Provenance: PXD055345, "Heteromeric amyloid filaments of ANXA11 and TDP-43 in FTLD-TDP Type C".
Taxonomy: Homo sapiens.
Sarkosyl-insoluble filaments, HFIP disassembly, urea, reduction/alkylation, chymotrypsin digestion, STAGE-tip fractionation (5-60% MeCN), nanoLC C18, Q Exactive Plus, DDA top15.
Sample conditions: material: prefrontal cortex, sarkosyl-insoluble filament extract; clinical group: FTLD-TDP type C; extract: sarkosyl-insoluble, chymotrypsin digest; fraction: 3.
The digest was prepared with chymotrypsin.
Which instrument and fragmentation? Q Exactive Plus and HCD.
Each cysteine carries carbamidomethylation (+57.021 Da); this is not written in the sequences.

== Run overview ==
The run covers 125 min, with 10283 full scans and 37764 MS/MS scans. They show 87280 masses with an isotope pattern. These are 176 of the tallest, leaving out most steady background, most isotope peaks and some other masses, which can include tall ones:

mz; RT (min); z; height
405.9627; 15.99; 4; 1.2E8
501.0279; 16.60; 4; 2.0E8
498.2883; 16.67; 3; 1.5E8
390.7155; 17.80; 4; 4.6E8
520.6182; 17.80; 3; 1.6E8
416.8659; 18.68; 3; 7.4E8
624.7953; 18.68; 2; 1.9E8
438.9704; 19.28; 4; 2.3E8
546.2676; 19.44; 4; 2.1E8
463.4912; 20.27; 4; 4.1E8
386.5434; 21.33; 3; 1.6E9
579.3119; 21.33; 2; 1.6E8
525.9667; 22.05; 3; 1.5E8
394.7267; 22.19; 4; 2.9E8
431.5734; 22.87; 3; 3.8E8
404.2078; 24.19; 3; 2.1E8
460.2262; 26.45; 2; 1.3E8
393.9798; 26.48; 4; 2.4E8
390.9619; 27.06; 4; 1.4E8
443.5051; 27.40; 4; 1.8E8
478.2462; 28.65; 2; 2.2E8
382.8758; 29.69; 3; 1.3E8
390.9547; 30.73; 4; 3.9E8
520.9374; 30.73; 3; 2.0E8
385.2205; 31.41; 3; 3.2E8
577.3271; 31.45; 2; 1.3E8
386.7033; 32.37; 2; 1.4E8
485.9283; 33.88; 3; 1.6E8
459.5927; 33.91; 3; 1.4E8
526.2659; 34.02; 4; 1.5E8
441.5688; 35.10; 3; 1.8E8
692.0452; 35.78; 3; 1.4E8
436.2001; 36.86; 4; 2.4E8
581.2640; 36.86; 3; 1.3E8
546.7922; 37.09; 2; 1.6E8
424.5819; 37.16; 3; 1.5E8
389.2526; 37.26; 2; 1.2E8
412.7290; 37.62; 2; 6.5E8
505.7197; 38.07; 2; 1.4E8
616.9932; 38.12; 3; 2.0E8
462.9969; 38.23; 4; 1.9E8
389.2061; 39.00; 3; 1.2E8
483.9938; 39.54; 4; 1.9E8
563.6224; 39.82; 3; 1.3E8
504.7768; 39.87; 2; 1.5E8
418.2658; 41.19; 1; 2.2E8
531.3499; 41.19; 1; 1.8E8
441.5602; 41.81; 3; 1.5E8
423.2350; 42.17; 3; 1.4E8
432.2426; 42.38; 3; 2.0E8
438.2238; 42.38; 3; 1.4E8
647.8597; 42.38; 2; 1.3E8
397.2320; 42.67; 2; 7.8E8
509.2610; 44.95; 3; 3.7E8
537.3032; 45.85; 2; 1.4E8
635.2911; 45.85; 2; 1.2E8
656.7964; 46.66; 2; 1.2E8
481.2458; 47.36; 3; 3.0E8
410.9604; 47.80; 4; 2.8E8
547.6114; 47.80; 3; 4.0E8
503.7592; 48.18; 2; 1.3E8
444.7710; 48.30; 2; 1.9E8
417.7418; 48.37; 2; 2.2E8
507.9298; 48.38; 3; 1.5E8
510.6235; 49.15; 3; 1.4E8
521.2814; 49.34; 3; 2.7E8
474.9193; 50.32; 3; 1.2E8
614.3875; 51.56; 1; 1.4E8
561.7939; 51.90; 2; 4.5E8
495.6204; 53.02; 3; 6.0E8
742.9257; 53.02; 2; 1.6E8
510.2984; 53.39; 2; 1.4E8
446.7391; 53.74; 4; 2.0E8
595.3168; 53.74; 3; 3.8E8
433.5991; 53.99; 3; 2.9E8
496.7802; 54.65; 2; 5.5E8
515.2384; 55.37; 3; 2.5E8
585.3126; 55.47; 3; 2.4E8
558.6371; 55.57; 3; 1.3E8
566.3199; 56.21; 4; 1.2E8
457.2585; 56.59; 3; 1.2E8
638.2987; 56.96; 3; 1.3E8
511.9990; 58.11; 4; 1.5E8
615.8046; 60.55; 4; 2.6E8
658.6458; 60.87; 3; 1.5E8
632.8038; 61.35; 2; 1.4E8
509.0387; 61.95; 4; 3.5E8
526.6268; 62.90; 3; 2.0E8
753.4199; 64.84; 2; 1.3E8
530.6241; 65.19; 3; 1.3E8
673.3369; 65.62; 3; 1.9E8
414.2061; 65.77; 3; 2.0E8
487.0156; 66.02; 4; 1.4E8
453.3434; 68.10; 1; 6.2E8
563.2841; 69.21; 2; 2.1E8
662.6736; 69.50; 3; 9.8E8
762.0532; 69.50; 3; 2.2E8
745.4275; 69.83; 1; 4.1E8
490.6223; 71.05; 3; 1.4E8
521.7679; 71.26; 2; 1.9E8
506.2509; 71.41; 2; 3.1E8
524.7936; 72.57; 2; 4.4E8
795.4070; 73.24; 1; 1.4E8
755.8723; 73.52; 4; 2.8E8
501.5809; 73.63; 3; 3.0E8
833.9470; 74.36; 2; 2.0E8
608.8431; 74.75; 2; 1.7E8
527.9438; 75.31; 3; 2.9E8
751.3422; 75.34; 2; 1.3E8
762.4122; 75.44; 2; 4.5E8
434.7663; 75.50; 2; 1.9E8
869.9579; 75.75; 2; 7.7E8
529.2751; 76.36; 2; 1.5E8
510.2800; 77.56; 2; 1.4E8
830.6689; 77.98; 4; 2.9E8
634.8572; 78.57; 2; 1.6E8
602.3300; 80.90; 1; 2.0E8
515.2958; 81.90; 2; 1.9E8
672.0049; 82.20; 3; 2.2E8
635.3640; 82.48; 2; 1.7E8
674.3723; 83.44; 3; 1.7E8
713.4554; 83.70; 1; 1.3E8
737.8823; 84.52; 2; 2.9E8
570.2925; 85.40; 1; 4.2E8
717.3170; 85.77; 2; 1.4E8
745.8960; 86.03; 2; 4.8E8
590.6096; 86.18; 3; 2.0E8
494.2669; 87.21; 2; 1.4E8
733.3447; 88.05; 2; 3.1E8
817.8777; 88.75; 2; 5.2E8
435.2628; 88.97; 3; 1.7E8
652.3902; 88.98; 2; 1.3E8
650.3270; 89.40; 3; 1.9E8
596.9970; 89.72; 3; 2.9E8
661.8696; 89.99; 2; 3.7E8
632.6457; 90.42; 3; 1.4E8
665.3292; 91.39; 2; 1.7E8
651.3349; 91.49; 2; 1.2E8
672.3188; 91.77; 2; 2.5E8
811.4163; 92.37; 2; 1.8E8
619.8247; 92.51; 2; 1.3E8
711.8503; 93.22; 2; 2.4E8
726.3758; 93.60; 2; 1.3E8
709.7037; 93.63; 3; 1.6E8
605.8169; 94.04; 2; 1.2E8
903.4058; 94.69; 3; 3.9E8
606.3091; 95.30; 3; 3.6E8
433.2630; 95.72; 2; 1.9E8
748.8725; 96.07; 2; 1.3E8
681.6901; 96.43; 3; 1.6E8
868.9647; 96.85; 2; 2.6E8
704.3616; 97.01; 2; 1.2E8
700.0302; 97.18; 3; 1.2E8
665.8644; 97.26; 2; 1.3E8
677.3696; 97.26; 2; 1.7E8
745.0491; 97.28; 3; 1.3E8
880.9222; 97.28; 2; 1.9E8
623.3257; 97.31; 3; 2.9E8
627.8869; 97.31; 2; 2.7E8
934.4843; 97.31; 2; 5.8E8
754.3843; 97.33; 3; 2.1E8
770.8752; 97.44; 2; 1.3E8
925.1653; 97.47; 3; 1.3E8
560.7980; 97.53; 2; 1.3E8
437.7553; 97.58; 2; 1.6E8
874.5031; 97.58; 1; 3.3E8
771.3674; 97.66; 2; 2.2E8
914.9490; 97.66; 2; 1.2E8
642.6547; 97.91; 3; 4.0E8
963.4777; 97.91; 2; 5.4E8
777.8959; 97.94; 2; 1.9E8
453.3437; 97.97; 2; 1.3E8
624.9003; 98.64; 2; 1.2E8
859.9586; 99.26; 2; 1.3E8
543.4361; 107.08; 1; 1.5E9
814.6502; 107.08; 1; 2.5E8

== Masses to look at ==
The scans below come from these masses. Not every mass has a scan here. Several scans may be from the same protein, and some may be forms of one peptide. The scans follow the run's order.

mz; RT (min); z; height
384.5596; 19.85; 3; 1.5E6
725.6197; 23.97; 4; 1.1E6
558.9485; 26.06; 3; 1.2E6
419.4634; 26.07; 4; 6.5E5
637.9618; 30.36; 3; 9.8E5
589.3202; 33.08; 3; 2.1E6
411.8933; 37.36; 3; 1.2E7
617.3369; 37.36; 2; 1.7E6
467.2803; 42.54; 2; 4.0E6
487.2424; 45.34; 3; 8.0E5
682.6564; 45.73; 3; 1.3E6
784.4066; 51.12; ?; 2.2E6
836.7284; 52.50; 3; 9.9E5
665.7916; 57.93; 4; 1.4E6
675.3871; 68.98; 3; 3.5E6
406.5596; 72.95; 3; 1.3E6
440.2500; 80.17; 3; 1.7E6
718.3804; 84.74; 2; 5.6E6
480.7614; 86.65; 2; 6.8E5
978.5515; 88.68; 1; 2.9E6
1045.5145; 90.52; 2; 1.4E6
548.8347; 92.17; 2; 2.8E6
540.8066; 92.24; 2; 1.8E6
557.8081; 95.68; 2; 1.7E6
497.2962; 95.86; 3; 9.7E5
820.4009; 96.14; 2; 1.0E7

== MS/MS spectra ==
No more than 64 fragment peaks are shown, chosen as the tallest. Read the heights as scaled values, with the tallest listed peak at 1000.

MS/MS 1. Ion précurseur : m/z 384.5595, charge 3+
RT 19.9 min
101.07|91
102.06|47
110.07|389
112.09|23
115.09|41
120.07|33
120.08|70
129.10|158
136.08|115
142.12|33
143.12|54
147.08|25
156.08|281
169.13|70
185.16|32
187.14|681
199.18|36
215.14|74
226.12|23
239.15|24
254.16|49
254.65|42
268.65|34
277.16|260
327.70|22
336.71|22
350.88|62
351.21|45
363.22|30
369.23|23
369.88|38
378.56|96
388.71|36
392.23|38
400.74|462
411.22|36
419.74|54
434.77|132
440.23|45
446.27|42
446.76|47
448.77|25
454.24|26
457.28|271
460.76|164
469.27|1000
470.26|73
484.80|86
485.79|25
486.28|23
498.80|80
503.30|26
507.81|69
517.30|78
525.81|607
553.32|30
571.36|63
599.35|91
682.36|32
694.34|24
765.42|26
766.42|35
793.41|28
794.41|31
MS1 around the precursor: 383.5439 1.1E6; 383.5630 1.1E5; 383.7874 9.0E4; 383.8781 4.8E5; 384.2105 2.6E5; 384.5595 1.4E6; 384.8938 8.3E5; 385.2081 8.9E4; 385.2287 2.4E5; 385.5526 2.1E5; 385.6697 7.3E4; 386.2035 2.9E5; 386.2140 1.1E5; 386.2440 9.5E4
Best candidate: TLVREIRQH
Confidence: 0.99
Peak identities:
mz,ion
101.07,imm(Q)
102.06,imm(E)
110.07,imm(H)
112.09,imm(R-NH3)
156.08,y1
187.14,a2
215.14,b2
268.65,y4-NH3++
277.16,y4++
350.88,y8+++
378.56,precursor-H2O+++
411.22,y6-NH3++
419.74,y6++
434.77,b7++
440.23,y3
460.76,y7-NH3++
469.27,y7++
498.80,b8++
517.30,y8-NH3++
525.81,y8++
553.32,y4
571.36,a5
599.35,b5
682.36,y5

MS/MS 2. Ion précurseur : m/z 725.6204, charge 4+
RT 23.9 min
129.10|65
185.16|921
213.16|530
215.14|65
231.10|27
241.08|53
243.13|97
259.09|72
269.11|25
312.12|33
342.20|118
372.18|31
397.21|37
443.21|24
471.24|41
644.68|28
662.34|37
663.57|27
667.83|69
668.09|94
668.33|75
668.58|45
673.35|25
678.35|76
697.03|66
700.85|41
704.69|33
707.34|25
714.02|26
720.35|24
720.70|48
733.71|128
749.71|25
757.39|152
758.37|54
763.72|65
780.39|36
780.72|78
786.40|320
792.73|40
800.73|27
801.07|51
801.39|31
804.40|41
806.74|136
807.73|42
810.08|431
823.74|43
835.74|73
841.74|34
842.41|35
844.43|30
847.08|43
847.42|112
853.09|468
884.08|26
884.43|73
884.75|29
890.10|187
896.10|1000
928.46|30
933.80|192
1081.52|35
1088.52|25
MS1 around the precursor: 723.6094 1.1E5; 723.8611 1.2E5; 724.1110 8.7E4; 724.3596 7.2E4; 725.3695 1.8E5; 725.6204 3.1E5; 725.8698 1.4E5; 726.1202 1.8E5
Best candidate: VLEEASASQAGSRKESRLESSGKNKSY with an M+1 precursor
Confidence: 0.90
Peak identities:
mz,ion
185.16,a2
213.16,b2
215.14,internal LE-CO
231.10,internal EE-CO
241.08,internal EE-H2O
243.13,internal LE
259.09,internal EE
269.11,y2
342.20,b3
372.18,internal LEE
397.21,y3
471.24,b4
678.35,y12++
733.71,y20+++
757.39,y21+++
786.40,y22+++
810.08,y23+++
853.09,y24+++
896.10,y25+++
933.80,y26+++

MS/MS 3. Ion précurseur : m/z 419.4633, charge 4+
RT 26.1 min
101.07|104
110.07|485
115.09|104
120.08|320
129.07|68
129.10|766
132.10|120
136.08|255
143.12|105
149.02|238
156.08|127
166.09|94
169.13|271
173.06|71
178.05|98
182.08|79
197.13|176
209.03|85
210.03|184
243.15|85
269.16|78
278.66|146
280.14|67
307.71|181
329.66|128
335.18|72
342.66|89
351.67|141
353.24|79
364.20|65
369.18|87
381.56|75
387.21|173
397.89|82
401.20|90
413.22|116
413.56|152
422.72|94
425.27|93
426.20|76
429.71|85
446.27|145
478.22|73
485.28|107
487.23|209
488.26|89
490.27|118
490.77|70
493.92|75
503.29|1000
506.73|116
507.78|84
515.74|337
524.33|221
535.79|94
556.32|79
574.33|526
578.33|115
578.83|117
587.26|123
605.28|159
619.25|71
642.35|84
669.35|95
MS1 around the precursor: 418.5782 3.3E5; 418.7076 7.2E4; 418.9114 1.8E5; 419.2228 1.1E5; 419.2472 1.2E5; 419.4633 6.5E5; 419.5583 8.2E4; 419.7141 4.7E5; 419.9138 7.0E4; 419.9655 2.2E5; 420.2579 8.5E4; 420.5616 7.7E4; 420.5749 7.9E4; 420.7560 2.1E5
Best candidate: GAHHTTPVGDGAAGTRGL
Confidence: 0.99
Peak identities:
mz,ion
101.07,a2
110.07,imm(H)
129.07,b2
132.10,y1
169.13,internal PV-CO
173.06,internal GD
197.13,internal PV
243.15,y5-H2O++
278.66,y6-H2O++
342.66,b7-H2O++
351.67,b7++
369.18,internal PVGD
401.20,b8++
426.20,internal PVGDG
429.71,b9++
446.27,y4
478.22,b10-H2O++
485.28,y5-H2O
487.23,b10++
503.29,y5
506.73,b11-H2O++
515.74,b11++
556.32,y6-H2O
574.33,y6
605.28,b6

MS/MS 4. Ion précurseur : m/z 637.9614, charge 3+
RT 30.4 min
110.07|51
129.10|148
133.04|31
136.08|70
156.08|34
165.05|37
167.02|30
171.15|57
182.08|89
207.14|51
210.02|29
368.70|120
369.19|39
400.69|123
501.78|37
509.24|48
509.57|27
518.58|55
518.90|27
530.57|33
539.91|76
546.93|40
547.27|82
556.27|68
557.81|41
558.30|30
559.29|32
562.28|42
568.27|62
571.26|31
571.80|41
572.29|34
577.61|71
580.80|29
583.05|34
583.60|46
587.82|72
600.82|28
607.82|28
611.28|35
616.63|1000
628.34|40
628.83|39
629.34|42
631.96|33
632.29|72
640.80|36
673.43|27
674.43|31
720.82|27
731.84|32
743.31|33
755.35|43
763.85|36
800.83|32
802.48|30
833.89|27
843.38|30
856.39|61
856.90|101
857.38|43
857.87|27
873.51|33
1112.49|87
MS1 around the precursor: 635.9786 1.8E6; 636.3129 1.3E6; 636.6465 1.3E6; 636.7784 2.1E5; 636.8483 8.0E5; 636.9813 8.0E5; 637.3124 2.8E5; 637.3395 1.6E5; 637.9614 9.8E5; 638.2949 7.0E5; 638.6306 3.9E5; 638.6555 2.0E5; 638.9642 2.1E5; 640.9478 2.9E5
Best candidate: no confident match

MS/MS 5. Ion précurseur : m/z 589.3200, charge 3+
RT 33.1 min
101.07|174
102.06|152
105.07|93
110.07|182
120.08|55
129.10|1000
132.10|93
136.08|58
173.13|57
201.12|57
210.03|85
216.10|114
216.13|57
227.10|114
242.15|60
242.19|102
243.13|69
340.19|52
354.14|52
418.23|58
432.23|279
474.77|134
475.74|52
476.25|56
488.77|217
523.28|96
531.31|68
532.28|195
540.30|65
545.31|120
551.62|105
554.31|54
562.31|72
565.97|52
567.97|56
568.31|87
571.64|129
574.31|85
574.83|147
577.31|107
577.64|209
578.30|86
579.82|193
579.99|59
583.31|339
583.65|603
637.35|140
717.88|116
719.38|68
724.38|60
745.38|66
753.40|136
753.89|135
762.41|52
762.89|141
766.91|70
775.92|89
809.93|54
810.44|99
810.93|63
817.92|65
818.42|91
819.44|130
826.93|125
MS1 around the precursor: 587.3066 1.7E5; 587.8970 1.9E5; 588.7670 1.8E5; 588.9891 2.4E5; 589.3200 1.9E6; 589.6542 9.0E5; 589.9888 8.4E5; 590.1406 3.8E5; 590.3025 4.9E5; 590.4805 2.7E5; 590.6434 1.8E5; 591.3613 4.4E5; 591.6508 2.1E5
Best candidate: no confident match

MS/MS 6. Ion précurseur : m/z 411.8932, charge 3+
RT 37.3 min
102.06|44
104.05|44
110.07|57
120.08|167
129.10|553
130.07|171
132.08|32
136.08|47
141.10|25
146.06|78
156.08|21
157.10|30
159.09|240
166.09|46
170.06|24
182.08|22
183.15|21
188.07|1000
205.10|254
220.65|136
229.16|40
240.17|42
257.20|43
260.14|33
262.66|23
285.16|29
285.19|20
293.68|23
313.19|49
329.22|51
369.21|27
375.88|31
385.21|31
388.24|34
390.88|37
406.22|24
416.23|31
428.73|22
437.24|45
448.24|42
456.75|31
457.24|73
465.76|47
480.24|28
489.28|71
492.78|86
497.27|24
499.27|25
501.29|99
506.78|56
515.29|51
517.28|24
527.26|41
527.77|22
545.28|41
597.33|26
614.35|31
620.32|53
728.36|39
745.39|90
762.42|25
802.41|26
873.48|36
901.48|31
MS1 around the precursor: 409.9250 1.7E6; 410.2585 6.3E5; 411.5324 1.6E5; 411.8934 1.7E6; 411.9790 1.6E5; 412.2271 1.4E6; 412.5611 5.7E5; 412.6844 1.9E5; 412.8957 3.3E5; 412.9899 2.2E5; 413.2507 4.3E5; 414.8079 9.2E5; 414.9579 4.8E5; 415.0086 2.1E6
Best candidate: KKEVEMKGVW
Confidence: 0.99
Peak identities:
mz,ion
102.06,imm(E)
104.05,imm(M)
129.10,b2++
157.10,internal GV
159.09,imm(W)
205.10,y1
240.17,b2-NH3
257.20,b2
260.14,internal MK
285.19,internal KGV
369.21,b3-NH3
406.22,precursor-NH3+++
416.23,internal MKGV
428.73,b7-NH3++
437.24,b7++
456.75,b8-H2O++
457.24,b8-NH3++
465.76,b8++
489.28,y4
506.78,b9-NH3++
515.29,b9++
597.33,b5-NH3
614.35,b5
620.32,y5
728.36,b6-NH3
745.39,b6
873.48,b7

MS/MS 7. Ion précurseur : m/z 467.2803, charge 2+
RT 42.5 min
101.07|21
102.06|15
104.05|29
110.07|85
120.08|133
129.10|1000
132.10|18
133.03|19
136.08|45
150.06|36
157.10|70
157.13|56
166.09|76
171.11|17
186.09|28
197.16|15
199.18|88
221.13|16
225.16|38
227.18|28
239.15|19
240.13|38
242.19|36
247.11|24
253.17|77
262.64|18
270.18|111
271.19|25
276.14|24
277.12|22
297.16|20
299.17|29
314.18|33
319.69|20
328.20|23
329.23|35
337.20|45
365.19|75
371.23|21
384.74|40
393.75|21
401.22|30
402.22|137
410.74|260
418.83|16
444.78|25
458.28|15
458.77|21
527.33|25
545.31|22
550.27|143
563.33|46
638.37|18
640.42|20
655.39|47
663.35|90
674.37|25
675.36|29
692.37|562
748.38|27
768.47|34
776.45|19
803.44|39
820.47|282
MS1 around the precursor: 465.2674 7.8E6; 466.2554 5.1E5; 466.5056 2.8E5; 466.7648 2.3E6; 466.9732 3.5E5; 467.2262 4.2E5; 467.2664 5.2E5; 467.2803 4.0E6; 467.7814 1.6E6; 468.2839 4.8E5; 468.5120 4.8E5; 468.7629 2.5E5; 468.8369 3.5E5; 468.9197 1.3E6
Best candidate: IKERIQF
Confidence: 0.85
Other possibilities: KLERIQF (0.10)
More than one peptide fits the precursor and some of the fragments.
Peak identities, taking the likeliest candidate:
mz,ion
101.07,imm(Q)
102.06,imm(E)
120.08,imm(F)
166.09,y1
225.16,b2-NH3
242.19,b2
276.14,y2-H2O
277.12,y2-NH3
384.74,b6++
402.22,y6-NH3++
410.74,y6++
458.28,precursor-H2O++
458.77,precursor-NH3++
527.33,b4
563.33,y4
640.42,b5
674.37,y5-H2O
692.37,y5
768.47,b6
803.44,y6-NH3
820.47,y6

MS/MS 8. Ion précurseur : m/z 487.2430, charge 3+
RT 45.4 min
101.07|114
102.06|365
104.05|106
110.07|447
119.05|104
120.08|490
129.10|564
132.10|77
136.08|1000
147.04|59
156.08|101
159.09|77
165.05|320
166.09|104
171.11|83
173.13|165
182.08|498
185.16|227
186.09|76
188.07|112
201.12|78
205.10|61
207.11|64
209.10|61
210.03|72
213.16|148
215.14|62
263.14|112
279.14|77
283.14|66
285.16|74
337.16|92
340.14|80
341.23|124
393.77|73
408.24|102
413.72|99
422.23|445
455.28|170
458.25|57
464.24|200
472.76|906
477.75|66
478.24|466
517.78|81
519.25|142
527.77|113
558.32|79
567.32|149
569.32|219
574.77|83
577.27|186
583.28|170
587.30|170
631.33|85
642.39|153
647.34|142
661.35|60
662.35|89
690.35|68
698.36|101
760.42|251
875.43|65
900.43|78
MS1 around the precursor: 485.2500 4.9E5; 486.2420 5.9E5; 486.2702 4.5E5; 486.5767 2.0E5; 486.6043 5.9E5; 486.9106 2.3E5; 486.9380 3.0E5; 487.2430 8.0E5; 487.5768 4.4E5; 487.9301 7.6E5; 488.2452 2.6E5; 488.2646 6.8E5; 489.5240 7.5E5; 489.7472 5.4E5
Best candidate: RAINNEMAHQLY
Confidence: 0.99
Peak identities:
mz,ion
101.07,imm(Q)
102.06,imm(E)
104.05,imm(M)
110.07,imm(H)
136.08,imm(Y)
182.08,y1
337.16,internal AHQ
340.14,internal MAH
341.23,b3
455.28,b4
519.25,b9++
569.32,b5
574.77,b10-NH3++
583.28,b10++
631.33,y5
698.36,b6
900.43,b8

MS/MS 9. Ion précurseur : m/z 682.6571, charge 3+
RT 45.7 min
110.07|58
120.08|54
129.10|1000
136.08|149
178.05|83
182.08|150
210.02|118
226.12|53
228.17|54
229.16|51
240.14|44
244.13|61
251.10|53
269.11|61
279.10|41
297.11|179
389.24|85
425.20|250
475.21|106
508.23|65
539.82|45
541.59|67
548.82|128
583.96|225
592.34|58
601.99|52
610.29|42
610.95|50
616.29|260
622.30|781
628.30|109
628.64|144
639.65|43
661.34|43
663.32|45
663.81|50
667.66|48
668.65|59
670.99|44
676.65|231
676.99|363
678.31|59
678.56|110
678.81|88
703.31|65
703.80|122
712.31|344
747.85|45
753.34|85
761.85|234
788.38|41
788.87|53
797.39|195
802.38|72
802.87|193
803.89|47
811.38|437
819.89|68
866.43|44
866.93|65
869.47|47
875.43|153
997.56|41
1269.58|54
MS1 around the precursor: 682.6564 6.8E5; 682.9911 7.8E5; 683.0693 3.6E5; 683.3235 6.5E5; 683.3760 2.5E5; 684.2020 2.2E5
Best candidate: unknown

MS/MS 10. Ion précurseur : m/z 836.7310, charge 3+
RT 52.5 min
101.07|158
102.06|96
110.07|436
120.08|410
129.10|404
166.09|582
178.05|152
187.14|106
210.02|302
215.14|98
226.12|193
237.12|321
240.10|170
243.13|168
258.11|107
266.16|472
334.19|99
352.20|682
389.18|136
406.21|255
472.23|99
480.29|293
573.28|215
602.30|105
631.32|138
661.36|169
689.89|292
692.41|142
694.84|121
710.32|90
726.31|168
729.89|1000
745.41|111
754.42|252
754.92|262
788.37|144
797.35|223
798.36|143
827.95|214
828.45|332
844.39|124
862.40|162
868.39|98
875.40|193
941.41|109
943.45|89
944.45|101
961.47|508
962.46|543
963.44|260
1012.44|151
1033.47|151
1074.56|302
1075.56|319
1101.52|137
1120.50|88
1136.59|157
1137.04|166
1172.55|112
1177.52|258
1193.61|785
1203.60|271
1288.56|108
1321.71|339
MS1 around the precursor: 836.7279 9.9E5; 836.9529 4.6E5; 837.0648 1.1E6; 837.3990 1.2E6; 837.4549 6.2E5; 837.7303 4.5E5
Best candidate: KYNPQSGSVLEQGSASSSQHQAAF
Confidence: 0.99
Peak identities:
mz,ion
101.07,imm(Q)
102.06,imm(E)
110.07,imm(H)
120.08,imm(F)
166.09,y1
237.12,y2
389.18,b3-NH3
406.21,b3
472.23,b9-H2O++
573.28,y5
602.30,b11++
631.32,b5
694.84,b13++
788.37,y7
844.39,b8-H2O
862.40,b8
875.40,y8
943.45,b9-H2O
944.45,b9-NH3
961.47,b9
1033.47,y10
1074.56,b10
1075.56,b10 isotope
1120.50,y11
1177.52,y12
1203.60,b11
1288.56,y13-NH3

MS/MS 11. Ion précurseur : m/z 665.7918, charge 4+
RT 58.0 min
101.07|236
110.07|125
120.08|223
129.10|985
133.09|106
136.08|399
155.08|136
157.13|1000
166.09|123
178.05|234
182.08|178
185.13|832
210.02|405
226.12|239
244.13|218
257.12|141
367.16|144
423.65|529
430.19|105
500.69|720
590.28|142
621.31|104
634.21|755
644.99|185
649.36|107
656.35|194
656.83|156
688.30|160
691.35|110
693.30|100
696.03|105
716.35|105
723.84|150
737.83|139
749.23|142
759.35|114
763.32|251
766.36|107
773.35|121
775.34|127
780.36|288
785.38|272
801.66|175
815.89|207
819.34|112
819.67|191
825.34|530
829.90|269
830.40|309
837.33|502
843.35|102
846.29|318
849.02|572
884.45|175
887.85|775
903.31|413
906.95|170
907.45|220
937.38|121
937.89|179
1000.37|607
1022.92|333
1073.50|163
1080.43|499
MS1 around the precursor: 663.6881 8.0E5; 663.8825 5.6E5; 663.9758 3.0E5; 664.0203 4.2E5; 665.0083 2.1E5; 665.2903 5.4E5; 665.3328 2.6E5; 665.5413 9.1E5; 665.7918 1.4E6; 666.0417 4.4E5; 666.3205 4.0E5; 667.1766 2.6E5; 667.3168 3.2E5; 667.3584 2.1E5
Best candidate: unknown

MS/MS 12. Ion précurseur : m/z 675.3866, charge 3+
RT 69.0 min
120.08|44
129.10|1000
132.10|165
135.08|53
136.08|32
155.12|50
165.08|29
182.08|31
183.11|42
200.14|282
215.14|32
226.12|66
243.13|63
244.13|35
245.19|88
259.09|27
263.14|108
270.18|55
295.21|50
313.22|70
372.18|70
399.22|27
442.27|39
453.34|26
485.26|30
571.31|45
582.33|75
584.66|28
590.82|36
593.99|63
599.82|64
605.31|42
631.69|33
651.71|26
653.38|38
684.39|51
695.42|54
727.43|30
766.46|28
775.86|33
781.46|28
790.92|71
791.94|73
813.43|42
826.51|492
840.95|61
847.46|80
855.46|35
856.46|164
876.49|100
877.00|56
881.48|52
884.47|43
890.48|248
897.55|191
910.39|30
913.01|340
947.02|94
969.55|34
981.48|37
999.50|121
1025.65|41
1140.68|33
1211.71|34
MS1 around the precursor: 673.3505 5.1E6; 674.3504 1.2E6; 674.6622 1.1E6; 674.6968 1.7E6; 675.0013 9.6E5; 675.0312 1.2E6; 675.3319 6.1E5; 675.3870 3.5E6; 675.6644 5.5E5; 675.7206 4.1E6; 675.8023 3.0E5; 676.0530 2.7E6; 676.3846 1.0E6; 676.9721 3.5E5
Best candidate: AKLEEIEADKAPARASVIL
Confidence: 0.99
Peak identities:
mz,ion
132.10,y1
183.11,b2-NH3
200.14,b2
215.14,internal LE-CO
243.13,internal LE
244.13,internal DK
245.19,y2
259.09,internal EE
295.21,b3-H2O
313.22,b3
372.18,internal LEE
442.27,b4
485.26,internal LEEI
571.31,b5
582.33,internal PARASV
590.82,b11-H2O++
599.82,b11++
651.71,y18+++
684.39,b6
727.43,y14++
813.43,b7
826.51,y8
840.95,b16++
847.46,y16-H2O++
856.46,y16++
881.48,b17-H2O++
884.47,b8
890.48,b17++
897.55,y9
913.01,y17++
947.02,b18++
981.48,b9-H2O
999.50,b9
1025.65,y10
1140.68,y11
1211.71,y12

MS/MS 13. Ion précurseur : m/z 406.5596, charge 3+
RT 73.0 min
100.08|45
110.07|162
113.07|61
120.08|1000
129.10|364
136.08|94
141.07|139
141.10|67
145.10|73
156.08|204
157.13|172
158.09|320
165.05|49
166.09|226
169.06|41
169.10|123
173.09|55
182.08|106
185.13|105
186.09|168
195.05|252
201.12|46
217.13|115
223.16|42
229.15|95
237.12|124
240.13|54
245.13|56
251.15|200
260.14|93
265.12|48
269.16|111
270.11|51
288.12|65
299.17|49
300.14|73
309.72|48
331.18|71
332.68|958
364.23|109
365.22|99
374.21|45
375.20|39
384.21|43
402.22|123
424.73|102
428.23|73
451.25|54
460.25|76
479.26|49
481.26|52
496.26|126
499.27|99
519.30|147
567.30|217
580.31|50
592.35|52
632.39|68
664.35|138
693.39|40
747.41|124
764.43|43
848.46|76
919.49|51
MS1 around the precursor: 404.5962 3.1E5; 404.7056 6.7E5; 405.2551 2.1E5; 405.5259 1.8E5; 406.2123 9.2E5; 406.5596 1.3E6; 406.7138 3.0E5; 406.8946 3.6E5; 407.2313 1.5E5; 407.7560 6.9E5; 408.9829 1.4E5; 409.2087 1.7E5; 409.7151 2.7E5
Best candidate: NAIATDIIHLH
Confidence: 0.99
Peak identities:
mz,ion
110.07,imm(H)
156.08,y1
158.09,a2
169.06,b2-NH3
186.09,b2
251.15,y2-H2O
269.16,y2
270.11,internal ATD-H2O
288.12,internal ATD
299.17,b3
364.23,internal IIH
374.21,y6++
424.73,y7++
451.25,y8-H2O++
460.25,y8++
479.26,internal DIIH
519.30,y4
632.39,y5
747.41,y6
848.46,y7
919.49,y8

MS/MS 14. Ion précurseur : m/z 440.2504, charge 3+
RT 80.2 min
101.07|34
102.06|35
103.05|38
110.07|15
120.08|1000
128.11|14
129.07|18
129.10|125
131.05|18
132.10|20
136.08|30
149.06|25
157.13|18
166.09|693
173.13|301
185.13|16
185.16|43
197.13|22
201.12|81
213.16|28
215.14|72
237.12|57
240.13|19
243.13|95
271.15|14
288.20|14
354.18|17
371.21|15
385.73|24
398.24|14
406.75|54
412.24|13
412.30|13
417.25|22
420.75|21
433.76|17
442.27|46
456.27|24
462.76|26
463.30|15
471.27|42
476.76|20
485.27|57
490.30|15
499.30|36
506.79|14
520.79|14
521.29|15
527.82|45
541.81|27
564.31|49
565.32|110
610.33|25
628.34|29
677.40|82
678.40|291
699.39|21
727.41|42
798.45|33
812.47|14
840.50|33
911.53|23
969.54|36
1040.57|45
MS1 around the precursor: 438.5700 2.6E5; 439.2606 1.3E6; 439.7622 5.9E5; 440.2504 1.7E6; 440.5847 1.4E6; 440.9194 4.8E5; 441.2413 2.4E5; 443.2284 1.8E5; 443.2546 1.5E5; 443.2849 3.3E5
Best candidate: KQNKEVLELAF
Confidence: 0.99
Peak identities:
mz,ion
101.07,imm(Q)
102.06,imm(E)
120.08,b2-H2O++
157.13,internal LA-CO
166.09,y1
185.13,internal LA
185.16,internal VL-CO
213.16,internal VL
215.14,internal LE-CO
237.12,y2
240.13,b2-NH3
243.13,internal LE
354.18,b3-NH3
371.21,b3
412.24,b7-NH3++
420.75,b7++
476.76,b8-NH3++
485.27,b8++
499.30,b4
541.81,b9++
610.33,b5-H2O
628.34,b5
727.41,b6
840.50,b7
969.54,b8

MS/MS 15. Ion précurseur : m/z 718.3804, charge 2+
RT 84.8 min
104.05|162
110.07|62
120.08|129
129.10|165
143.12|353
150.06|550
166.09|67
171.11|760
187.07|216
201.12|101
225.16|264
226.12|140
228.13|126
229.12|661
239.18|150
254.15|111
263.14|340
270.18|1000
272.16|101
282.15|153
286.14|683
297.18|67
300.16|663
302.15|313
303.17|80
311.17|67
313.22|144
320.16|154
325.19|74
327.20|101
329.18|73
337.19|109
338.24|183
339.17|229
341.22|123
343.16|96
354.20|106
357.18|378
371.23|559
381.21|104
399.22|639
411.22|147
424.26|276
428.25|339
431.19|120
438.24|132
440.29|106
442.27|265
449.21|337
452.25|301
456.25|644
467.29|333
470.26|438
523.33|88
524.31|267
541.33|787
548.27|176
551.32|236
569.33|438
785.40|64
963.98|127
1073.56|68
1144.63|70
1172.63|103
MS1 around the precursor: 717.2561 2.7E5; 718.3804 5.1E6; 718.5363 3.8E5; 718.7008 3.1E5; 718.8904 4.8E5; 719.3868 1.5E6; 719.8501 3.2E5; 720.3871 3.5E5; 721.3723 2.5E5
Best candidate: no confident match

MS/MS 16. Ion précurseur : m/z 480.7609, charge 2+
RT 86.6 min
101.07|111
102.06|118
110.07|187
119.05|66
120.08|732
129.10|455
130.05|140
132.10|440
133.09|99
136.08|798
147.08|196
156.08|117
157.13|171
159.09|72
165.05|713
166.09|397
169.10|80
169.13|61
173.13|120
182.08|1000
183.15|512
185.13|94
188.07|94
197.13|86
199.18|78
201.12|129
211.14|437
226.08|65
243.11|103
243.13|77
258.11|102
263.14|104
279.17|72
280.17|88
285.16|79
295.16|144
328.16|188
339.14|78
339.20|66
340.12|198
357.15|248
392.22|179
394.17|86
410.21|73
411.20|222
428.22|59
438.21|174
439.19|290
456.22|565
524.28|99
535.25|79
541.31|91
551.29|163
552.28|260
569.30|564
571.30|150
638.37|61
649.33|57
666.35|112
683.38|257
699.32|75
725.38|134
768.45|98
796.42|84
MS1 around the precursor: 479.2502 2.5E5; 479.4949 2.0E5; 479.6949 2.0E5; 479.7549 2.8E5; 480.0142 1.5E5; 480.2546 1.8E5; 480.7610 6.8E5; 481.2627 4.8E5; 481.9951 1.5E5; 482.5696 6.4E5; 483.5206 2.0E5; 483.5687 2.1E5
Best candidate: QNNVLPLY
Confidence: 0.99
Peak identities:
mz,ion
101.07,a1
136.08,imm(Y)
182.08,y1
226.08,b2-NH3
243.11,b2
295.16,y2
328.16,internal NNV
339.14,b3-H2O
340.12,b3-NH3
357.15,b3
392.22,y3
428.22,a4
438.21,b4-H2O
439.19,b4-NH3
456.22,b4
551.29,b5-H2O
552.28,b5-NH3
569.30,b5
638.37,a6
649.33,b6-NH3
666.35,b6

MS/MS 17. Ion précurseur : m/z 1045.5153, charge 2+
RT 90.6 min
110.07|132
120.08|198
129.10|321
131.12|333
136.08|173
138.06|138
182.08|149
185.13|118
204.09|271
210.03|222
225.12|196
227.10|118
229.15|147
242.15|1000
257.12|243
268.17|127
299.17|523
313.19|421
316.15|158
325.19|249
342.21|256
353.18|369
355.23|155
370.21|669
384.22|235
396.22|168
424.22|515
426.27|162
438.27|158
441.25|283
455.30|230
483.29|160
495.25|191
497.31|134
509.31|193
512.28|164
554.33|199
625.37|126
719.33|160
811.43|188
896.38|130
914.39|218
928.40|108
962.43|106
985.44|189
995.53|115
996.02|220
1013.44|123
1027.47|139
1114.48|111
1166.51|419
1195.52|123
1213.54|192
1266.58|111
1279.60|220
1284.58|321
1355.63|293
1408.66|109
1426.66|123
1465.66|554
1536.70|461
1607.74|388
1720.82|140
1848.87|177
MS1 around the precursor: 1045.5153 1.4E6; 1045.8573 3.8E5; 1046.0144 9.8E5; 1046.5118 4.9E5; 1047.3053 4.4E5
Best candidate: LQGALAAGEIGFENHETVAY
Confidence: 0.99
Peak identities:
mz,ion
110.07,imm(H)
120.08,imm(F)
136.08,imm(Y)
182.08,y1
185.13,internal AL
225.12,b2-NH3
242.15,b2
257.12,internal QGA
299.17,b3
313.19,internal GALA
342.21,a4
353.18,b4-NH3
370.21,b4
455.30,a5
483.29,b5
554.33,b6
625.37,b7
719.33,y6
811.43,b9
962.43,y8
1166.51,y10
1279.60,y11
1408.66,y12
1465.66,y13
1536.70,y14
1607.74,y15
1720.82,y16
1848.87,y18

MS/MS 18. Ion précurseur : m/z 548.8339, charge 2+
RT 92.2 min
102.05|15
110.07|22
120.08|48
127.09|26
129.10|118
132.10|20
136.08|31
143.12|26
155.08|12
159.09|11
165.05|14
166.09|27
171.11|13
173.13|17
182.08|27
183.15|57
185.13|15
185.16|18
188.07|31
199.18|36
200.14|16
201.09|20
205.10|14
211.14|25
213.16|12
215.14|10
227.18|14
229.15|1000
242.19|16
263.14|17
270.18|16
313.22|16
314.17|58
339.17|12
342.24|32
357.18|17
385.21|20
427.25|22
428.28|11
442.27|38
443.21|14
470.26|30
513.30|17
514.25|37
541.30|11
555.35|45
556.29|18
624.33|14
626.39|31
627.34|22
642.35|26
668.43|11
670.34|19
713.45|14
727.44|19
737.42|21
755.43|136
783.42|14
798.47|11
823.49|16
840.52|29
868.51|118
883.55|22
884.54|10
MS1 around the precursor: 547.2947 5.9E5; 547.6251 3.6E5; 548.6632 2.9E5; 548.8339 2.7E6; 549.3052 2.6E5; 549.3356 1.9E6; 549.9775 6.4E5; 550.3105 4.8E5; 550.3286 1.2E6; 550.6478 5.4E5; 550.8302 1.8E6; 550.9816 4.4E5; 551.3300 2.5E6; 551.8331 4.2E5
Best candidate: IKAELAELPL
Confidence: 0.99
Peak identities:
mz,ion
102.05,imm(E)
132.10,y1
185.13,internal LA
200.14,internal KA
201.09,internal AE
211.14,y2-H2O
229.15,y2
242.19,b2
313.22,b3
314.17,internal AEL
342.24,y3
385.21,internal AELA
427.25,internal LAEL
442.27,b4
443.21,internal ELAE
555.35,b5
626.39,b6
727.44,a7
737.42,b7-H2O
755.43,b7
840.52,a8
868.51,b8

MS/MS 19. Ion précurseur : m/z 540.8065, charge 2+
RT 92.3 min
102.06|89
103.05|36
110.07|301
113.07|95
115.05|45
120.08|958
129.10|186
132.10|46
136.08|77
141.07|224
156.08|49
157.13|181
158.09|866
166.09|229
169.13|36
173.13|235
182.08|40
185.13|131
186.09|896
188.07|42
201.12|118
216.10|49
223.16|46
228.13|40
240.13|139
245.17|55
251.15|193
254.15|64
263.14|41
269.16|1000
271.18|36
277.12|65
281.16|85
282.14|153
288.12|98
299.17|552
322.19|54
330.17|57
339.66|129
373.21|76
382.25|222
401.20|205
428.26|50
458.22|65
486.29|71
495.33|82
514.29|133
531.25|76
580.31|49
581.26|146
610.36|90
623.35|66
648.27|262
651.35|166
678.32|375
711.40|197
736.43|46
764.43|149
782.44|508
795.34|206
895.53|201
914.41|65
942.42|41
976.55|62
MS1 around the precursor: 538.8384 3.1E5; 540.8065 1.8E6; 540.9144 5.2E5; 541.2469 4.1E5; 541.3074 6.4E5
Relative to scan 13, the neutral mass is about 137.06 Da lighter. The peaks in common include that scan's b2 and b3. Moved by the same mass: that scan's y2 to 132.10 (y1 here), y4 to 382.25 (y3 here), y5 to 495.33 (y4 here), y6 to 610.36 (y5 here), y7 to 711.40 (y6 here).
Best candidate: NAIATDIIHL
Confidence: 0.99
Peak identities:
mz,ion
110.07,imm(H)
132.10,y1
157.13,internal AI-CO
158.09,a2
185.13,internal AI
186.09,b2
251.15,y2-H2O
269.16,y2
271.18,a3
281.16,b3-H2O
282.14,b3-NH3
288.12,internal ATD
299.17,b3
330.17,internal TDI
382.25,y3
401.20,internal IATD
495.33,y4
610.36,y5
711.40,y6
764.43,y7-H2O
782.44,y7
895.53,y8

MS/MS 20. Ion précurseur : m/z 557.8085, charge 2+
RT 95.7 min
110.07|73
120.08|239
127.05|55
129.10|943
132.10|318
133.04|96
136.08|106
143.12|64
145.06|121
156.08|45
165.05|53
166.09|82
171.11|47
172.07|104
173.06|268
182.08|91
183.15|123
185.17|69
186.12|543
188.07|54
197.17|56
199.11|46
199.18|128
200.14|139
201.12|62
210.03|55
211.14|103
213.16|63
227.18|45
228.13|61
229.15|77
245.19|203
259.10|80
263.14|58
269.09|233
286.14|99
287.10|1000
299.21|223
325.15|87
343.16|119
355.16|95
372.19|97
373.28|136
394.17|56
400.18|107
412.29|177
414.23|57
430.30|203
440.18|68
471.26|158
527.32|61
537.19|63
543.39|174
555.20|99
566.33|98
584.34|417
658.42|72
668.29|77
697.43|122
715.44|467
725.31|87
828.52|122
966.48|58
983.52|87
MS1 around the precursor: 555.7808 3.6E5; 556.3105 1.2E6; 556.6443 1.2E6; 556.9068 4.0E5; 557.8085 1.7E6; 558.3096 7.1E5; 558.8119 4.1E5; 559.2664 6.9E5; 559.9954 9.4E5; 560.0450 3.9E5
Best candidate: DGNLGDLGKLL
Confidence: 0.99
Peak identities:
mz,ion
132.10,y1
143.12,internal LG-CO
145.06,a2
171.11,internal LG
172.07,internal GN
173.06,b2
186.12,internal GK
200.14,internal NL-CO
227.18,y2-H2O
228.13,internal NL
245.19,y2
259.10,a3
269.09,b3-H2O
286.14,internal LGD
287.10,b3
299.21,internal LGK
343.16,internal GDLG
372.19,a4
373.28,y3
400.18,b4
412.29,y4-H2O
414.23,internal DLGK
430.30,y4
440.18,b5-NH3
543.39,y5
555.20,b6-NH3
658.42,y6
668.29,b7-NH3
697.43,y7-H2O
715.44,y7
725.31,b8-NH3
828.52,y8
966.48,b10-NH3
983.52,b10

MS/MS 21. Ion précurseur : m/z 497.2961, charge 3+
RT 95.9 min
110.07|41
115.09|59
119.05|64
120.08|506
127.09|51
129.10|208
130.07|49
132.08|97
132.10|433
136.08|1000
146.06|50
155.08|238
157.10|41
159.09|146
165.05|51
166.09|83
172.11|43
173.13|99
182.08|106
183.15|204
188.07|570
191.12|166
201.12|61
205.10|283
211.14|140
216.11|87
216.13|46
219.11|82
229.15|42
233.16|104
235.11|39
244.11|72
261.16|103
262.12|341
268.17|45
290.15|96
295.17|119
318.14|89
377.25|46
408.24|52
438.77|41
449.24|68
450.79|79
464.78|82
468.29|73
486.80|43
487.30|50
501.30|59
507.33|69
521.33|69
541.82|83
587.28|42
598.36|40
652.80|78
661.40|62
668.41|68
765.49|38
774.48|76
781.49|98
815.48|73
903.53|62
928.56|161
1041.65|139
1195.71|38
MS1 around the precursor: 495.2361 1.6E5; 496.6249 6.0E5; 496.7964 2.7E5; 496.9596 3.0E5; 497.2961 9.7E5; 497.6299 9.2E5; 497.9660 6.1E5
Best candidate: KGKSPGIIFIPGYL
Confidence: 0.90
Peak identities:
mz,ion
120.08,imm(F)
132.10,y1
136.08,imm(Y)
268.17,internal PGI
295.17,y2
318.14,internal PGY
449.24,y4
464.78,b9++
521.33,b10++
598.36,b12++
668.41,b7
781.49,b8
928.56,b9
1041.65,b10
1195.71,b12

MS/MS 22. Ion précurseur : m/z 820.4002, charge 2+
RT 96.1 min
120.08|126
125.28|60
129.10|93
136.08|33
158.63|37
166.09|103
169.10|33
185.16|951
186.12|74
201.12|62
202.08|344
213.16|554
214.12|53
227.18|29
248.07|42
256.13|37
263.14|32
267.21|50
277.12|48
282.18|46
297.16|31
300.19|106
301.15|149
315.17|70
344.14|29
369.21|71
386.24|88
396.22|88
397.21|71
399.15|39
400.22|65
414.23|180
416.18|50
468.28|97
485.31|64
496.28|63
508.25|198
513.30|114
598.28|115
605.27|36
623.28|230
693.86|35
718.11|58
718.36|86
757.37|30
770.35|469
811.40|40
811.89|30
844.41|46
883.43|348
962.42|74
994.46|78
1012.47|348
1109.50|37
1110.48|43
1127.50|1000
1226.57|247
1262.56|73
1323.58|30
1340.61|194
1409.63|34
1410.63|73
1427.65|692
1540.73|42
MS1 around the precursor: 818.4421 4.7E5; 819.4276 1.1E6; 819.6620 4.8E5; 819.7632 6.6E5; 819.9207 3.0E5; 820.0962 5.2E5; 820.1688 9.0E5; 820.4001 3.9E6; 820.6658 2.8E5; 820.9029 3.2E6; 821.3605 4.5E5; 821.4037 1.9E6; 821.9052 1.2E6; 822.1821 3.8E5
Best candidate: VLSNVDELFDRGEF
Confidence: 0.99
Peak identities:
mz,ion
120.08,imm(F)
166.09,y1
185.16,a2
186.12,internal NV-CO
201.12,internal LS
202.08,internal SN
213.16,b2
214.12,internal NV
277.12,y2-H2O
282.18,b3-H2O
297.16,internal LSN-H2O
300.19,b3
301.15,internal SNV
315.17,internal LSN
344.14,internal VDE
386.24,a4
396.22,b4-H2O
397.21,b4-NH3
414.23,b4
416.18,internal SNVD
485.31,a5
496.28,b5-NH3
508.25,y4
513.30,b5
605.27,y5-H2O
623.28,y5
757.37,b7
770.35,y6
811.40,precursor-H2O++
811.89,precursor-NH3++
883.43,y7
994.46,y8-H2O
1012.47,y8
1109.50,y9-H2O
1110.48,y9-NH3
1127.50,y9
1226.57,y10
1323.58,y11-NH3
1340.61,y11
1409.63,y12-H2O
1410.63,y12-NH3
1427.65,y12
1540.73,y13

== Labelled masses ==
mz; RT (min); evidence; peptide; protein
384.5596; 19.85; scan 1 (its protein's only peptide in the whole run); TLVREIRQH; HRAS (rests on one peptide)
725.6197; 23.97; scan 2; VLEEASASQAGSRKESRLESSGKNKSY with an M+1 precursor; ABCF3
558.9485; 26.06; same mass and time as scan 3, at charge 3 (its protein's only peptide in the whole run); GAHHTTPVGDGAAGTRGL; TMEM41B (rests on one peptide)
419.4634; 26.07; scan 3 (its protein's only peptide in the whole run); GAHHTTPVGDGAAGTRGL; TMEM41B (rests on one peptide)
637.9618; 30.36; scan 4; unlabelled; -
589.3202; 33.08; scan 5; unlabelled; -
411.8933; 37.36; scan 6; KKEVEMKGVW; ABHD10
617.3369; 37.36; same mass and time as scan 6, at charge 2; KKEVEMKGVW; ABHD10
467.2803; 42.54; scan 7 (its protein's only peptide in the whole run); IKERIQF; ACADSB (rests on one peptide)
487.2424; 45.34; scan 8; RAINNEMAHQLY; ELMO1
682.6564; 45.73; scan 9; unlabelled; -
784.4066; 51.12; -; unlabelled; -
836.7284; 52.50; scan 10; KYNPQSGSVLEQGSASSSQHQAAF; GYG2
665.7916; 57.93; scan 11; unlabelled; -
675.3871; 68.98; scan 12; AKLEEIEADKAPARASVIL; ABCF3
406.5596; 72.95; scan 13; NAIATDIIHLH; ABCF3
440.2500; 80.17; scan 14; KQNKEVLELAF; ELMO1 (or a close relative)
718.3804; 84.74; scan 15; unlabelled; -
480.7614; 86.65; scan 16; QNNVLPLY; GYG2
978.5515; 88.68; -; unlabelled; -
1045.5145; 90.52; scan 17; LQGALAAGEIGFENHETVAY; VPS35
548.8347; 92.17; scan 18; IKAELAELPL; VPS35
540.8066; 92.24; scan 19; NAIATDIIHL; ABCF3
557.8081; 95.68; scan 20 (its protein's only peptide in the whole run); DGNLGDLGKLL; MCF2L (rests on one peptide)
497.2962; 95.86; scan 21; KGKSPGIIFIPGYL; ABHD10
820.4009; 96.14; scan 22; VLSNVDELFDRGEF; GYG2

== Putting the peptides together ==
- Scans 2, 12, 13 and 19: 4 peptides of ATP-binding cassette sub-family F member 3 (ABCF3, Q9NUQ8). These scans cover residues 150-176, 293-311 and 388-398 of its 709 residues.
- Scans 6 and 21: 2 peptides of Palmitoyl-protein thioesterase ABHD10, mitochondrial (ABHD10, Q9NUJ1). These scans cover residues 72-85 and 194-203 of its 306 residues.
- Scans 8 and 14: 2 peptides of Engulfment and cell motility protein 1 (ELMO1, Q92556). These scans cover residues 284-295 and 632-642 of its 727 residues. 1 of the peptides could also come from a close relative.
- Scans 10, 16 and 22: 3 peptides of Glycogenin-2 (GYG2, O15488). These scans cover residues 140-153, 256-279 and 288-295 of its 501 residues.
- Scans 17 and 18: 2 peptides of Vacuolar protein sorting-associated protein 35 (VPS35, Q96QK1). These scans cover residues 572-581 and 585-604 of its 796 residues.